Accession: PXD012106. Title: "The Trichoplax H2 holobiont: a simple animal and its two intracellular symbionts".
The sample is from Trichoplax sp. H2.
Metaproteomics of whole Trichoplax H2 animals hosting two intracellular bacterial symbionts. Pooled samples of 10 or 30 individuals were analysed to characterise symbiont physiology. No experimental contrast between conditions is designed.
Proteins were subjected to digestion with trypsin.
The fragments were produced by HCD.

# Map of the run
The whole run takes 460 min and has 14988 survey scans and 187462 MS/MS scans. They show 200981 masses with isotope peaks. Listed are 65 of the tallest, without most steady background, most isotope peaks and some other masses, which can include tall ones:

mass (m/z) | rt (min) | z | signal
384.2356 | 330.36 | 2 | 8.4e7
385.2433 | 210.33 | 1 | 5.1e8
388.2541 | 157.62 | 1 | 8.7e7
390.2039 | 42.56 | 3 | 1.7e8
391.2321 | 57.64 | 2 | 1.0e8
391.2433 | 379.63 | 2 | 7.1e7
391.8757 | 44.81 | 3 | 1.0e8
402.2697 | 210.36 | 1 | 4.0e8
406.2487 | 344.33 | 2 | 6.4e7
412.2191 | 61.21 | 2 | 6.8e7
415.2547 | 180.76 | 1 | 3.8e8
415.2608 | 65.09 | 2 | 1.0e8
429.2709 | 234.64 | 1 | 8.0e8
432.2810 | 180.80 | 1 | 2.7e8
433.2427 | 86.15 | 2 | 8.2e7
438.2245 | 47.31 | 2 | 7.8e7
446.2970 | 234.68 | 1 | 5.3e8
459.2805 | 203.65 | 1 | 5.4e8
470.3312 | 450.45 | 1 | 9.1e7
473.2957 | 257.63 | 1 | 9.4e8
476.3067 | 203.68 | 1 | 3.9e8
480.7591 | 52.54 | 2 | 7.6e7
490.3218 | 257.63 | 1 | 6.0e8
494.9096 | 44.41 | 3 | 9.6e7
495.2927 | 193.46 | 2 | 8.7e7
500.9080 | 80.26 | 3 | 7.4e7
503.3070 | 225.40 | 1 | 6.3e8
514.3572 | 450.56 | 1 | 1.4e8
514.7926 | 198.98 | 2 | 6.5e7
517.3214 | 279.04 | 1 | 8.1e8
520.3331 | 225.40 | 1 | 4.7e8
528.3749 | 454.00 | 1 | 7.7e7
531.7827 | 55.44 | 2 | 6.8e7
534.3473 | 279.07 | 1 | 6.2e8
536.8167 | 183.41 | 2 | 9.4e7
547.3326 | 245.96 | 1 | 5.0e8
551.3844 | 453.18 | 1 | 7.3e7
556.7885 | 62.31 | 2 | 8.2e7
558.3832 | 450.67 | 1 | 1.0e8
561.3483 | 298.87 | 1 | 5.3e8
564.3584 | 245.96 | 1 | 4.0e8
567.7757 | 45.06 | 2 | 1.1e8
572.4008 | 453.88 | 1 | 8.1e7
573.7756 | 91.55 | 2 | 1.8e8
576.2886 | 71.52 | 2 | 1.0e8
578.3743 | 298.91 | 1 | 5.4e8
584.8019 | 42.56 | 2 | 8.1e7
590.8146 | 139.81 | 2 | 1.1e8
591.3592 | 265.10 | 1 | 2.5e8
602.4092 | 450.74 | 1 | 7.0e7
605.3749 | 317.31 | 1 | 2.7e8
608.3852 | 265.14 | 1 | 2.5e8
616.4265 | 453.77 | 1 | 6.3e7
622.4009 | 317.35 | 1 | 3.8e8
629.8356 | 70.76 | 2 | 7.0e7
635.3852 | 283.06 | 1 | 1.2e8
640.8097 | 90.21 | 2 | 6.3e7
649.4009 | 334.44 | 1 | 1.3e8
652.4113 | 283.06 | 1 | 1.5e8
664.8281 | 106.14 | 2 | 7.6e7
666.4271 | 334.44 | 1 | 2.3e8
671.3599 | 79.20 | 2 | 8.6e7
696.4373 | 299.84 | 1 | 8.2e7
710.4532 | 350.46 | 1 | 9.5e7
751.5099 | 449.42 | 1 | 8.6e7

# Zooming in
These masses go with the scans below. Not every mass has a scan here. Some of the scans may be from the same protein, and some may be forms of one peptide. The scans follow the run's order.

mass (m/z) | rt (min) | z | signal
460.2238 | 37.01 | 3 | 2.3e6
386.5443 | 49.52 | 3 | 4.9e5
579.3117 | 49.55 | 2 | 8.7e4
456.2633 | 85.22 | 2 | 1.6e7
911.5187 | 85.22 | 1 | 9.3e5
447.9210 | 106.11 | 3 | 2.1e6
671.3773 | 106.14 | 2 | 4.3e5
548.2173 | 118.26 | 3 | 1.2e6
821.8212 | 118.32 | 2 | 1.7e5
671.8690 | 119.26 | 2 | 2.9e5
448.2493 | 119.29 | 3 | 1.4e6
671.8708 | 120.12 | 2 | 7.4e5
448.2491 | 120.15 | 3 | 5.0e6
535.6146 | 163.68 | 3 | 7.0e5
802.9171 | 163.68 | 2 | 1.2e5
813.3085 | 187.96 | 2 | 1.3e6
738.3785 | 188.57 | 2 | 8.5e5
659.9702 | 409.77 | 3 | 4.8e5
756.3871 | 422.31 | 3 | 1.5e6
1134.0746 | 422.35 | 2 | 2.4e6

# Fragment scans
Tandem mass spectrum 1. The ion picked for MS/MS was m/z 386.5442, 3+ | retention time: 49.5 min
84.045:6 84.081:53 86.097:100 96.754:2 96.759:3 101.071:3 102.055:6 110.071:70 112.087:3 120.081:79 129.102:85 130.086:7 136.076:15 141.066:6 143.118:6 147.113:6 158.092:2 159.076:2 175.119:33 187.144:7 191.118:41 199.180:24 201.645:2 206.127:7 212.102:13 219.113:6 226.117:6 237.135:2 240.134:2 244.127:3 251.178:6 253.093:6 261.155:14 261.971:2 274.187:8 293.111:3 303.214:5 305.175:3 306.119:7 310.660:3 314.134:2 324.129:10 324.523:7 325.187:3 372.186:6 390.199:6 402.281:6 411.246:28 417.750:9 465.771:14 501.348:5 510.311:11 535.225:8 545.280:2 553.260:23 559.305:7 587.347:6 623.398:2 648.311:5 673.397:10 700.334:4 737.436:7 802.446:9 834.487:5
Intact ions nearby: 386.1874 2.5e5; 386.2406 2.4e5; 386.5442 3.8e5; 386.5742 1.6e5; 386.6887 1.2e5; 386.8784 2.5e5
Sequence: ADHPNIVHVR, 99%
From: cyclin-dependent kinase (TRIADDRAFT_31125, B3S8G6, Trichoplax adhaerens)
Labelled peaks:
ion	m/z
imm(L/I)	86.097
imm(H)	110.071
y1	175.119
y3	411.246
y4	510.311
b3	324.129
y7^2	417.750
b5	535.225
y2	274.187
b3-18	306.119
y3^2	206.127
y6	737.436
y8^3	324.523
b6	648.311
y7	834.487
internal PNI	325.187
imm(R-17)	112.087
y1-17	158.092
a2	159.076
y5	623.398
Likely co-fragmented peptide: LIKEGDVVKR, 3+, precursor 386.24. Ions: y2 303.214, y3 402.281, y4 501.348, y6 673.397, y7 802.446

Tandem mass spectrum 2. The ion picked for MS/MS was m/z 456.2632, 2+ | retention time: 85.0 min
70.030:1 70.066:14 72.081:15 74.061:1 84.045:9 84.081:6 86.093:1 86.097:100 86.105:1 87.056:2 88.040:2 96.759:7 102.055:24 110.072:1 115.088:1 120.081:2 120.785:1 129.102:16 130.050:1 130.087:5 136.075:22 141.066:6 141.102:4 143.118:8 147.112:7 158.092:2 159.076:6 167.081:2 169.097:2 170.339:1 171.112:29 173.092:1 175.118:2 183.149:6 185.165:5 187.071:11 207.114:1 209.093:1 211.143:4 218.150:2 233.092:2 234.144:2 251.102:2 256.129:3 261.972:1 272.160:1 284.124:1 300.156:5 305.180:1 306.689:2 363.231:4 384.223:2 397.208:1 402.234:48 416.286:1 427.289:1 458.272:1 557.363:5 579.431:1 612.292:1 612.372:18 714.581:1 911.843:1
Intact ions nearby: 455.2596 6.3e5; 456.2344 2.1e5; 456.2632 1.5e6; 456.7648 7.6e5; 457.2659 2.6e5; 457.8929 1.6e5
Sequence: LGEPIPSAK, 99%
From: Fumarylacetoacetase (TRIADDRAFT_49733, B3RHY9, Trichoplax adhaerens)
Labelled peaks:
ion	m/z
imm(L/I)	86.097
y4	402.234
b2	171.112
imm(E)	102.055
y6	612.372
y1-18	129.102
imm(P)	70.066
internal GE	187.071
imm(E-18)	84.045
a2	143.118
y1	147.112
imm(K-17)	84.081
internal SA	159.076
internal PI-28	183.149
internal SA-18	141.066
b3	300.156
y1-17	130.087
internal PI	211.143
internal PSA	256.129
y4-18	384.223
y2	218.150
y6^2	306.689
a3	272.160
b4	397.208
internal GEP	284.124
y3	305.180

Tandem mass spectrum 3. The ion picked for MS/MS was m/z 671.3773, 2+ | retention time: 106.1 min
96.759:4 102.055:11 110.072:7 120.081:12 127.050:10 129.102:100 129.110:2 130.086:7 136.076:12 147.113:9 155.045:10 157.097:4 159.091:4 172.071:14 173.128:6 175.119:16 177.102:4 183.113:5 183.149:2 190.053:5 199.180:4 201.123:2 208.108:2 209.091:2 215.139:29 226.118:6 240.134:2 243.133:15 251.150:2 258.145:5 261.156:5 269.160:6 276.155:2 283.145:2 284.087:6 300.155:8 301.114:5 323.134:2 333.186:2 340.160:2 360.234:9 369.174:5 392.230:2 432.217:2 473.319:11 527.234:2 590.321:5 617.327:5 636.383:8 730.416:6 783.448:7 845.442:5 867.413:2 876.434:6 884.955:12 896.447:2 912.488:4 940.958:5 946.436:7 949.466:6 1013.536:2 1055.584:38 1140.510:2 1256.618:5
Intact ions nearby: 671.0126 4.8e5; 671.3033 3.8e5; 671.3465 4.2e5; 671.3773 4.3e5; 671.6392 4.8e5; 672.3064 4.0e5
Sequence: GTKPLDLGNGITR, 90%
From: Fumarylacetoacetase (TRIADDRAFT_49733, B3RHY9, Trichoplax adhaerens)
Labelled peaks:
ion	m/z
y10	1055.584
y1	175.119
y7	730.416
b3-18	269.160
y6	617.327
y8	845.442
Likely co-fragmented peptide: IEGVNNKNETEFYLGKR, 3+, precursor 671.01. Ions: b2 243.133, b3 300.155, y3 360.234, y4 473.319, y5 636.383, y6 783.448, y7 912.488, y8 1013.536, y10 1256.618

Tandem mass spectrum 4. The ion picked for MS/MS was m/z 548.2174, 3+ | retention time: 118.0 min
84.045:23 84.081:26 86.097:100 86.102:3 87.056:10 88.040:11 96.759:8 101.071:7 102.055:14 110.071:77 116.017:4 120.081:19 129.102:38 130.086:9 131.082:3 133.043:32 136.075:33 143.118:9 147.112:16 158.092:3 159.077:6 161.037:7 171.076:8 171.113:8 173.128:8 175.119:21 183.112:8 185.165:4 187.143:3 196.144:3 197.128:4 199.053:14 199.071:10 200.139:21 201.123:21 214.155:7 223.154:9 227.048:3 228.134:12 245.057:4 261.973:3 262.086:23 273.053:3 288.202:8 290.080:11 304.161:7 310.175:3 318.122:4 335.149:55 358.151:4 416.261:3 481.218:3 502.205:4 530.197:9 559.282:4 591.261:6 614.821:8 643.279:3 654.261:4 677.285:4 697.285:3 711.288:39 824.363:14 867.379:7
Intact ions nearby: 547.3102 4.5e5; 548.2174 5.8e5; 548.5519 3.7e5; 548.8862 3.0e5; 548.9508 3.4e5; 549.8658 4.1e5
Sequence: C[Carbamidomethyl]EGDGYHIGFGDC[Carbamidomethyl]R, 99%
From: Fumarylacetoacetase (TRIADDRAFT_49733, B3RHY9, Trichoplax adhaerens)
Labelled peaks:
ion	m/z
imm(L/I)	86.097
imm(H)	110.071
y2	335.149
y6	711.288
imm(Y)	136.075
a1	133.043
a2	262.086
imm(E-18)	84.045
y1	175.119
imm(F)	120.081
imm(E)	102.055
y7	824.363
b2	290.080
imm(D)	88.040
internal IG-28	143.118
internal IG	171.113
y10^2	591.261
y2-17	318.122
internal GYH	358.151
y12^2	677.285
y5	654.261
y1-17	158.092
y8^2	481.218

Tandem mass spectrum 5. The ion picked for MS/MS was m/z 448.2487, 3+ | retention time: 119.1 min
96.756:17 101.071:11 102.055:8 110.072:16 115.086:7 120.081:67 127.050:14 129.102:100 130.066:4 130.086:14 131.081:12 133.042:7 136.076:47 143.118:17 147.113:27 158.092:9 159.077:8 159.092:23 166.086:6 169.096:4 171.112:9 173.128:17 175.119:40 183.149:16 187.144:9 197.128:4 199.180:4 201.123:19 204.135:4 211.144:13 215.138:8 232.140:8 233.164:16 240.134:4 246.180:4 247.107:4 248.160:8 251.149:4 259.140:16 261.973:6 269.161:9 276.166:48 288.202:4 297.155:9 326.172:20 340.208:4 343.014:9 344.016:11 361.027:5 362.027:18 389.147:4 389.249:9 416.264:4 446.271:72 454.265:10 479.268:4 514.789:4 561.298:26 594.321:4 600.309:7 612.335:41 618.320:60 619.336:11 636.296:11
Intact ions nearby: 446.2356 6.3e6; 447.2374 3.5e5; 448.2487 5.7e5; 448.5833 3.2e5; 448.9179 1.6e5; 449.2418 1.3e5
Sequence: GTKPLDLGN[Deamidated]GITR, 99%
From: Fumarylacetoacetase (TRIADDRAFT_49733, B3RHY9, Trichoplax adhaerens)
Labelled peaks:
ion	m/z
y4	446.271
y6	618.320
y2	276.166
b6	612.335
y1	175.119
y5	561.298
internal PLD	326.172
y2-17	259.140
a2	131.081
internal KPLD	454.265
y3	389.249
y1-17	158.092
b3-18	269.161
b2	159.077
y6-18	600.309
b6-18	594.321

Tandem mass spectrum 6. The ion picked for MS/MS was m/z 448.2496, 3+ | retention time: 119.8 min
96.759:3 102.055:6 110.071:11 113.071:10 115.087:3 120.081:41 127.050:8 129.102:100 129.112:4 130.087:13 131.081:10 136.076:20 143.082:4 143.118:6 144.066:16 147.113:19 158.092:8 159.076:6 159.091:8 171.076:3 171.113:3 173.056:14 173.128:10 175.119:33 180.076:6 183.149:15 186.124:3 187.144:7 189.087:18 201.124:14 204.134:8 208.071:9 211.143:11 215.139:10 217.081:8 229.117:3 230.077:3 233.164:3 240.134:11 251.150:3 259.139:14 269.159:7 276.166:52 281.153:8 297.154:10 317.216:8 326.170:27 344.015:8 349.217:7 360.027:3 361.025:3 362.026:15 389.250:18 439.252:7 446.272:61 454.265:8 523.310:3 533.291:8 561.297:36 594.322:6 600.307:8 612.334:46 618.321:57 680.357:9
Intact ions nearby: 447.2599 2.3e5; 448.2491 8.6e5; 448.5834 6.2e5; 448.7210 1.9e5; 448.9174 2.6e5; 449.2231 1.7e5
Same precursor as scan 5. The peaks in common include that scan's b2, b6, y1, y2, y3, y4, y5 and y6.
Sequence: GTKPLDLGN[Deamidated]GITR, 99%
From: Fumarylacetoacetase (TRIADDRAFT_49733, B3RHY9, Trichoplax adhaerens)
Labelled peaks:
ion	m/z
y4	446.272
y6	618.321
y2	276.166
b6	612.334
y5	561.297
y1	175.119
internal PLD	326.170
y3	389.250
internal PL-28	183.149
internal GN[Deamidated]	173.056
y2-17	259.139
internal LD-28	201.124
internal PL	211.143
a2	131.081
internal IT	215.139
internal KPLD	454.265
y5^2	281.153
y6-18	600.307
y1-17	158.092
internal PLDL	439.252
internal IT-28	187.144
b3-18	269.159
b6-18	594.322
internal LG-28	143.118
b2	159.076
imm(R)	129.112
internal GN[Deamidated]G	230.077
internal LD	229.117
y3-18^2	186.124
internal LG	171.113

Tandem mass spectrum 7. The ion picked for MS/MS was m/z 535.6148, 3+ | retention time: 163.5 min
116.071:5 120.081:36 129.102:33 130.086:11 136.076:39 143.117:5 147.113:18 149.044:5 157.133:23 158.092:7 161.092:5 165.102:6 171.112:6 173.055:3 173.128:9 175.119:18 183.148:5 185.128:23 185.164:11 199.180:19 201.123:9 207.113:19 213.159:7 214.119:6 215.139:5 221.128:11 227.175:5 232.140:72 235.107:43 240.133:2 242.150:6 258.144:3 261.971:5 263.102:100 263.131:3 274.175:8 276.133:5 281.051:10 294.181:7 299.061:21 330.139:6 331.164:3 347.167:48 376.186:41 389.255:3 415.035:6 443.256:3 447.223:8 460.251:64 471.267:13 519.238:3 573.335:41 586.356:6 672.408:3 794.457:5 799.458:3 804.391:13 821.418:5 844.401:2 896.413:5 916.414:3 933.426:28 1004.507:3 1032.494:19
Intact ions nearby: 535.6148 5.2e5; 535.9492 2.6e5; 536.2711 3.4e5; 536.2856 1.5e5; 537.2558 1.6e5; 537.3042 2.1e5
Sequence: KFLQDGDEVIIN[Deamidated]GR, 99%
From: Fumarylacetoacetase (TRIADDRAFT_49733, B3RHY9, Trichoplax adhaerens)
Labelled peaks:
ion	m/z
y2	232.140
y4	460.251
y3	347.167
y5	573.335
imm(F)	120.081
b8	933.426
b9	1032.494
y1	175.119
b7	804.391
y1-17	158.092
y3-17	330.139
y6	672.408
a9	1004.507
b3	389.255

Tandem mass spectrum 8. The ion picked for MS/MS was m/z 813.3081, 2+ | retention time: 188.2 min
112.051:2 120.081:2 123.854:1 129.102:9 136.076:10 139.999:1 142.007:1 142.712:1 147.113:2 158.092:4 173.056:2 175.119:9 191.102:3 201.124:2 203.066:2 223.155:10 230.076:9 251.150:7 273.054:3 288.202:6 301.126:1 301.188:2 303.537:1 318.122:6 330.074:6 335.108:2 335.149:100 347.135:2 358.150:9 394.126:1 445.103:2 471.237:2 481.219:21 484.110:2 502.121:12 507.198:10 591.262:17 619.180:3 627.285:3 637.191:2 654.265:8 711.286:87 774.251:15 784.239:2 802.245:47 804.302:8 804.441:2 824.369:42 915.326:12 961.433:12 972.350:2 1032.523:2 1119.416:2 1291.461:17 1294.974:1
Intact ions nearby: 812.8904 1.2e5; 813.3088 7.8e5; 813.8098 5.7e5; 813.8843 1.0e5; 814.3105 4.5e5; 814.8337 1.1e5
Compared with scan 4, the neutral mass is about 17.03 Da lighter. Shared peaks include that scan's y1, y2, y5, y6, y7, y8^2 and y10^2. Moved by the same mass: that scan's b2 to 273.054.
Sequence: C[Pyro-carbamidomethyl]EGDGYHIGFGDC[Carbamidomethyl]R, 75% / anything else, 25%
From: Fumarylacetoacetase (TRIADDRAFT_49733, B3RHY9, Trichoplax adhaerens), if the peptide is right
Labelled peaks:
ion	m/z
y2	335.149
y6	711.286
b7	802.245
y7	824.369
y8^2	481.219
b12	1291.461
y10^2	591.262
a7	774.251
b8	915.326
b5	502.121
y8	961.433
y4	507.198
imm(Y)	136.076
internal HI-28	223.155
internal GYH	358.150
internal GDG	230.076
y1	175.119
prec-18^2	804.302
y5	654.265
internal HI	251.150
b3	330.074
y2-17	318.122
y1-17	158.092
b2	273.054
internal GYHI	471.237
b9	972.350
b7-18	784.239
b10	1119.416
imm(F)	120.081
b5-18	484.110
b4	445.103
internal GD	173.056

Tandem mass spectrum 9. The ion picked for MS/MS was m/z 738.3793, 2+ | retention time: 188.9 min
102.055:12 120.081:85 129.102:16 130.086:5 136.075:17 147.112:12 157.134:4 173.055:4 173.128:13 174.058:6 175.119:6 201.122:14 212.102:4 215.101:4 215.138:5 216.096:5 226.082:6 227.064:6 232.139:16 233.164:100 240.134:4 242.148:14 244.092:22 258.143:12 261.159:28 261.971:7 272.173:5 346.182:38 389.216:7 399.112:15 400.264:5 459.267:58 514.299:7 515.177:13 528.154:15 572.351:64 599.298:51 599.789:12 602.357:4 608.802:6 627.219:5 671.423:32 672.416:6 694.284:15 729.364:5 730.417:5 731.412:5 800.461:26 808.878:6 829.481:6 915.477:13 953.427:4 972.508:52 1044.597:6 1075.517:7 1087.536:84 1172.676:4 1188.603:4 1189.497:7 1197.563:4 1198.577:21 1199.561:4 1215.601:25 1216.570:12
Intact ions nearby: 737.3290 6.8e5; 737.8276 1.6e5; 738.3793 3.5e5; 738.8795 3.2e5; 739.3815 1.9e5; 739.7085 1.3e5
Sequence: FLQDGDEVIINGR, 99%
From: Fumarylacetoacetase (TRIADDRAFT_49733, B3RHY9, Trichoplax adhaerens)
Labelled peaks:
ion	m/z
a2	233.164
imm(F)	120.081
y10	1087.536
y5	572.351
y4	459.267
y9	972.508
y11-18^2	599.298
y3	346.182
y6	671.423
b2	261.159
y7	800.461
y11	1215.601
internal QD	244.092
y11-17	1198.577
y2	232.139
internal LQ	242.148
y11-17^2	599.789
imm(E)	102.055
b3	389.216
y1	175.119
internal QD-28	216.096
internal DG	173.055

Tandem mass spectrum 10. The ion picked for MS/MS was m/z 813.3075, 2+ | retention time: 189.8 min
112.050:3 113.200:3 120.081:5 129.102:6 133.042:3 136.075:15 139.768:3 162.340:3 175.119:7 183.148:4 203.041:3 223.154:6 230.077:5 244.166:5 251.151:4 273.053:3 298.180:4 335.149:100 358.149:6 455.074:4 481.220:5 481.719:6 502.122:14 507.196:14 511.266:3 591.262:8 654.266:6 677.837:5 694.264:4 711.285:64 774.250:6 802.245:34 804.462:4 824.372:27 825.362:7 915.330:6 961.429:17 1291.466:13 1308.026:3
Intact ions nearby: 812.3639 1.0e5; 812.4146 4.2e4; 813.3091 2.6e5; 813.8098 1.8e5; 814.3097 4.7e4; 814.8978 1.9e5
Relative to scan 4, the neutral mass is about 17.03 Da lighter. The peaks in common include scan 4's y1, y2, y5, y6, y7, y8^2 and y10^2. Shifted by that mass: that scan's b2 to 273.053.
Sequence: C[Pyro-carbamidomethyl]EGDGYHIGFGDC[Carbamidomethyl]R, 75% / anything else, 25%
From: Fumarylacetoacetase (TRIADDRAFT_49733, B3RHY9, Trichoplax adhaerens), if the peptide is right
Labelled peaks:
ion	m/z
y2	335.149
y6	711.285
b7	802.245
y7	824.372
y8	961.429
imm(Y)	136.075
y4	507.196
b5	502.122
b12	1291.466
y10^2	591.262
y1	175.119
a7	774.250
internal GYH	358.149
b8	915.330
y8^2 iso1	481.719
y5	654.266
internal HI-28	223.154
internal GDG	230.077
y8^2	481.220
imm(F)	120.081
internal HI	251.151
y6-17	694.264
imm(C(cam))	133.042
b2	273.053

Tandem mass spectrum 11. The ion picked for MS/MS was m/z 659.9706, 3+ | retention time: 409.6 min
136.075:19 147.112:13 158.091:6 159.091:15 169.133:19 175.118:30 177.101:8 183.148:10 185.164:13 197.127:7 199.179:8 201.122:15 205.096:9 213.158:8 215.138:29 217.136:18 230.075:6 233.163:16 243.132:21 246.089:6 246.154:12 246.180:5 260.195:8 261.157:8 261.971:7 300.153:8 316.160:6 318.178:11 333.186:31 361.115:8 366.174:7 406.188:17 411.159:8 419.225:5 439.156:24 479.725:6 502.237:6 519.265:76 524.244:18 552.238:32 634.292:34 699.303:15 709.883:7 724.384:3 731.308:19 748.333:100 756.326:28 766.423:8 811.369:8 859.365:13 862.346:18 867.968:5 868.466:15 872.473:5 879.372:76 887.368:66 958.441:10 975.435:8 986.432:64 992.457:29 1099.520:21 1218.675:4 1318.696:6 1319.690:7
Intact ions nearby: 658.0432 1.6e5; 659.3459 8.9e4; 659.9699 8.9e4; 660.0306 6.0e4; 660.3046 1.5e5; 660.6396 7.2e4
Sequence: ADDHIFGMVLMNDWSAR, 99%
From: Fumarylacetoacetase (TRIADDRAFT_49733, B3RHY9, Trichoplax adhaerens)
Labelled peaks:
ion	m/z
y6	748.333
y7	879.372
y4	519.265
b8	887.368
b9	986.432
y5	634.292
b5	552.238
y3	333.186
y1	175.118
y8	992.457
b7	756.326
b4	439.156
b10	1099.520
y6-17	731.308
y7-17	862.346
a5	524.244
internal IF-28	233.163
imm(W)	159.091
b6	699.303
internal VL-28	185.164
y2	246.154
internal IFG	318.178
a9	958.441
internal FG	205.096
a4	411.159
internal MND	361.115
internal IF	261.157
y8-17	975.435
internal FG-28	177.101
internal VL	213.158
internal DHI	366.174
internal ND	230.075
y3-17	316.160
internal MN	246.089
y4-17	502.237
y1-17	158.091

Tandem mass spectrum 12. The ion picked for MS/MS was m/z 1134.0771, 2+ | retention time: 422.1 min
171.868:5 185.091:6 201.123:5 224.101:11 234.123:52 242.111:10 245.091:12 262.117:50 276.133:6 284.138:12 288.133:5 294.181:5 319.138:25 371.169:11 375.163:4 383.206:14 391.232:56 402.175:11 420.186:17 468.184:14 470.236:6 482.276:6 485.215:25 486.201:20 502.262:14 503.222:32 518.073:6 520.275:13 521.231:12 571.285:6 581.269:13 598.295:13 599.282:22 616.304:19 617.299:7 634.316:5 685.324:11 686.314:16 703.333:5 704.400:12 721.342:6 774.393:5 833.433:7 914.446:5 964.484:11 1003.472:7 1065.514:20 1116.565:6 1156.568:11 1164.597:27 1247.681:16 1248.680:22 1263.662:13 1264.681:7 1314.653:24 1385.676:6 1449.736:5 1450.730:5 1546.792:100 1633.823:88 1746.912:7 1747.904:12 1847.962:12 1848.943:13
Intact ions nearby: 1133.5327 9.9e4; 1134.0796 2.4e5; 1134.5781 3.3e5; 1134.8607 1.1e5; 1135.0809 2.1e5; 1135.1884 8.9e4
Sequence: NFGTTISPWVVTMEALEPFK, 99%
From: Fumarylacetoacetase (TRIADDRAFT_49733, B3RHY9, Trichoplax adhaerens)
Labelled peaks:
ion	m/z
y13	1546.792
y14	1633.823
y3	391.232
a2	234.123
b2	262.117
b5-18	503.222
y10	1164.597
b3	319.138
y9	1065.514
b6-18	616.304
b4	420.186
internal PWV	383.206
y4-18	502.262
y11	1263.662
y4	520.275
b2-17	245.091
y15 iso1	1747.904
y6	704.400
b5	521.231
internal PW	284.138
y16	1847.962
b4-18	402.175
internal SPW	371.169
y8	964.484
b6-17	617.299
y15	1746.912
y7	833.433
internal PWVV	482.276
b7	721.342
internal SPWV	470.236
internal SP	185.091
b6	634.316
y12 iso1	1450.730
y2	294.181
b7-18	703.333
y12	1449.736
internal IS	201.123

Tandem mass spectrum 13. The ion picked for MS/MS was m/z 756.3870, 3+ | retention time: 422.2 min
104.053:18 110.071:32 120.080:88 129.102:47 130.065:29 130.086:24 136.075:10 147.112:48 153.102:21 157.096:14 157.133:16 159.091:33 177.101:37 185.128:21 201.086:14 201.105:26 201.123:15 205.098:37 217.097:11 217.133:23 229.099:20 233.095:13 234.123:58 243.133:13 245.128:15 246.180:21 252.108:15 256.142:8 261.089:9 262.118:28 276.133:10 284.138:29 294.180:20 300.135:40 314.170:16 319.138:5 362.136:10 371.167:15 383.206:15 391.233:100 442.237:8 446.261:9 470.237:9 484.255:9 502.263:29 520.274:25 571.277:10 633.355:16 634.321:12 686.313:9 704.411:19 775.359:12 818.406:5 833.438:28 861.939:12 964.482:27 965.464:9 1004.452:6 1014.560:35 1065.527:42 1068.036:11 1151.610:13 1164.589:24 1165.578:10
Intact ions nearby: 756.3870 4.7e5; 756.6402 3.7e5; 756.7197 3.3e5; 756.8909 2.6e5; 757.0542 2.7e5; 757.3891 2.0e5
Same neutral mass as scan 12, at another charge and at about the same time. Shared peaks include that scan's b6, y2, y3, y4, y7, y8, y9 and y10.
Sequence: NFGTTISPWVVTMEALEPFK, 99%
From: Fumarylacetoacetase (TRIADDRAFT_49733, B3RHY9, Trichoplax adhaerens)
Labelled peaks:
ion	m/z
y3	391.233
imm(F)	120.080
a2	234.123
y1	147.112
y1-18	129.102
y9	1065.527
internal FG-28	177.101
internal FG	205.098
imm(W)	159.091
internal PW	284.138
y4-18	502.263
b2	262.118
y7	833.438
y8	964.482
y4	520.274
y1-17	130.086
y10	1164.589
internal PF-28	217.133
internal AL	185.128
y2	294.180
imm(M)	104.053
internal EAL	314.170
internal AL-28	157.133
y5	633.355
internal IS	201.123
internal PWV	383.206
internal SPW	371.167
internal PF	245.128
internal EA	201.086
internal TM	233.095
internal LE	243.133
b6	634.321
y19-18^2	1068.036
internal TME	362.136
internal SPWV	470.237
internal ISPW	484.255
internal ME	261.089
internal PW-28	256.142
b3	319.138
b8	818.406

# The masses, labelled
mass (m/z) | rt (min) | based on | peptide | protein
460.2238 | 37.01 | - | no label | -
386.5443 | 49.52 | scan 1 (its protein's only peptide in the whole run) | ADHPNIVHVR | cyclin-dependent kinase (B3S8G6) (rests on one peptide)
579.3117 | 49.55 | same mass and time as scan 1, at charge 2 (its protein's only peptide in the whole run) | ADHPNIVHVR | cyclin-dependent kinase (B3S8G6) (rests on one peptide)
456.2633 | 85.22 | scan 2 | LGEPIPSAK | Fumarylacetoacetase (B3RHY9)
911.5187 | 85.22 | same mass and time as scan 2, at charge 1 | LGEPIPSAK | Fumarylacetoacetase (B3RHY9)
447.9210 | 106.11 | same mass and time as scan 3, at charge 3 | GTKPLDLGNGITR | Fumarylacetoacetase (B3RHY9)
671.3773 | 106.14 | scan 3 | GTKPLDLGNGITR | Fumarylacetoacetase (B3RHY9)
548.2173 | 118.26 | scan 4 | C[Carbamidomethyl]EGDGYHIGFGDC[Carbamidomethyl]R | Fumarylacetoacetase (B3RHY9)
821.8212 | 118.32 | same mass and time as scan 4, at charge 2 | C[Carbamidomethyl]EGDGYHIGFGDC[Carbamidomethyl]R | Fumarylacetoacetase (B3RHY9)
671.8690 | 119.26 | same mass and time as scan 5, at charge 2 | GTKPLDLGN[Deamidated]GITR | Fumarylacetoacetase (B3RHY9)
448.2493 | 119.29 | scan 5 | GTKPLDLGN[Deamidated]GITR | Fumarylacetoacetase (B3RHY9)
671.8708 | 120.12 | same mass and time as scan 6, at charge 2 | GTKPLDLGN[Deamidated]GITR | Fumarylacetoacetase (B3RHY9)
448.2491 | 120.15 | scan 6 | GTKPLDLGN[Deamidated]GITR | Fumarylacetoacetase (B3RHY9)
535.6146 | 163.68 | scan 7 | KFLQDGDEVIIN[Deamidated]GR | Fumarylacetoacetase (B3RHY9)
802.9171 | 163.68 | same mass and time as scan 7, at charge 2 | KFLQDGDEVIIN[Deamidated]GR | Fumarylacetoacetase (B3RHY9)
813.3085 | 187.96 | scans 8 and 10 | C[Pyro-carbamidomethyl]EGDGYHIGFGDC[Carbamidomethyl]R (uncertain) | Fumarylacetoacetase (B3RHY9), if the peptide is right
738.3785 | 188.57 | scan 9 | FLQDGDEVIINGR | Fumarylacetoacetase (B3RHY9)
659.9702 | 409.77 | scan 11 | ADDHIFGMVLMNDWSAR | Fumarylacetoacetase (B3RHY9)
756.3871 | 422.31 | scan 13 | NFGTTISPWVVTMEALEPFK | Fumarylacetoacetase (B3RHY9)
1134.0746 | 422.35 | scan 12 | NFGTTISPWVVTMEALEPFK | Fumarylacetoacetase (B3RHY9)

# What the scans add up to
- Scans 2, 3, 4, 5, 6, 7, 9, 11, 12 and 13: 7 peptides of Fumarylacetoacetase (TRIADDRAFT_49733, B3RHY9, Trichoplax adhaerens). These scans cover residues 209-234, 251-270 and 366-406 of its 414 residues. Scans 8 and 10 may belong here too.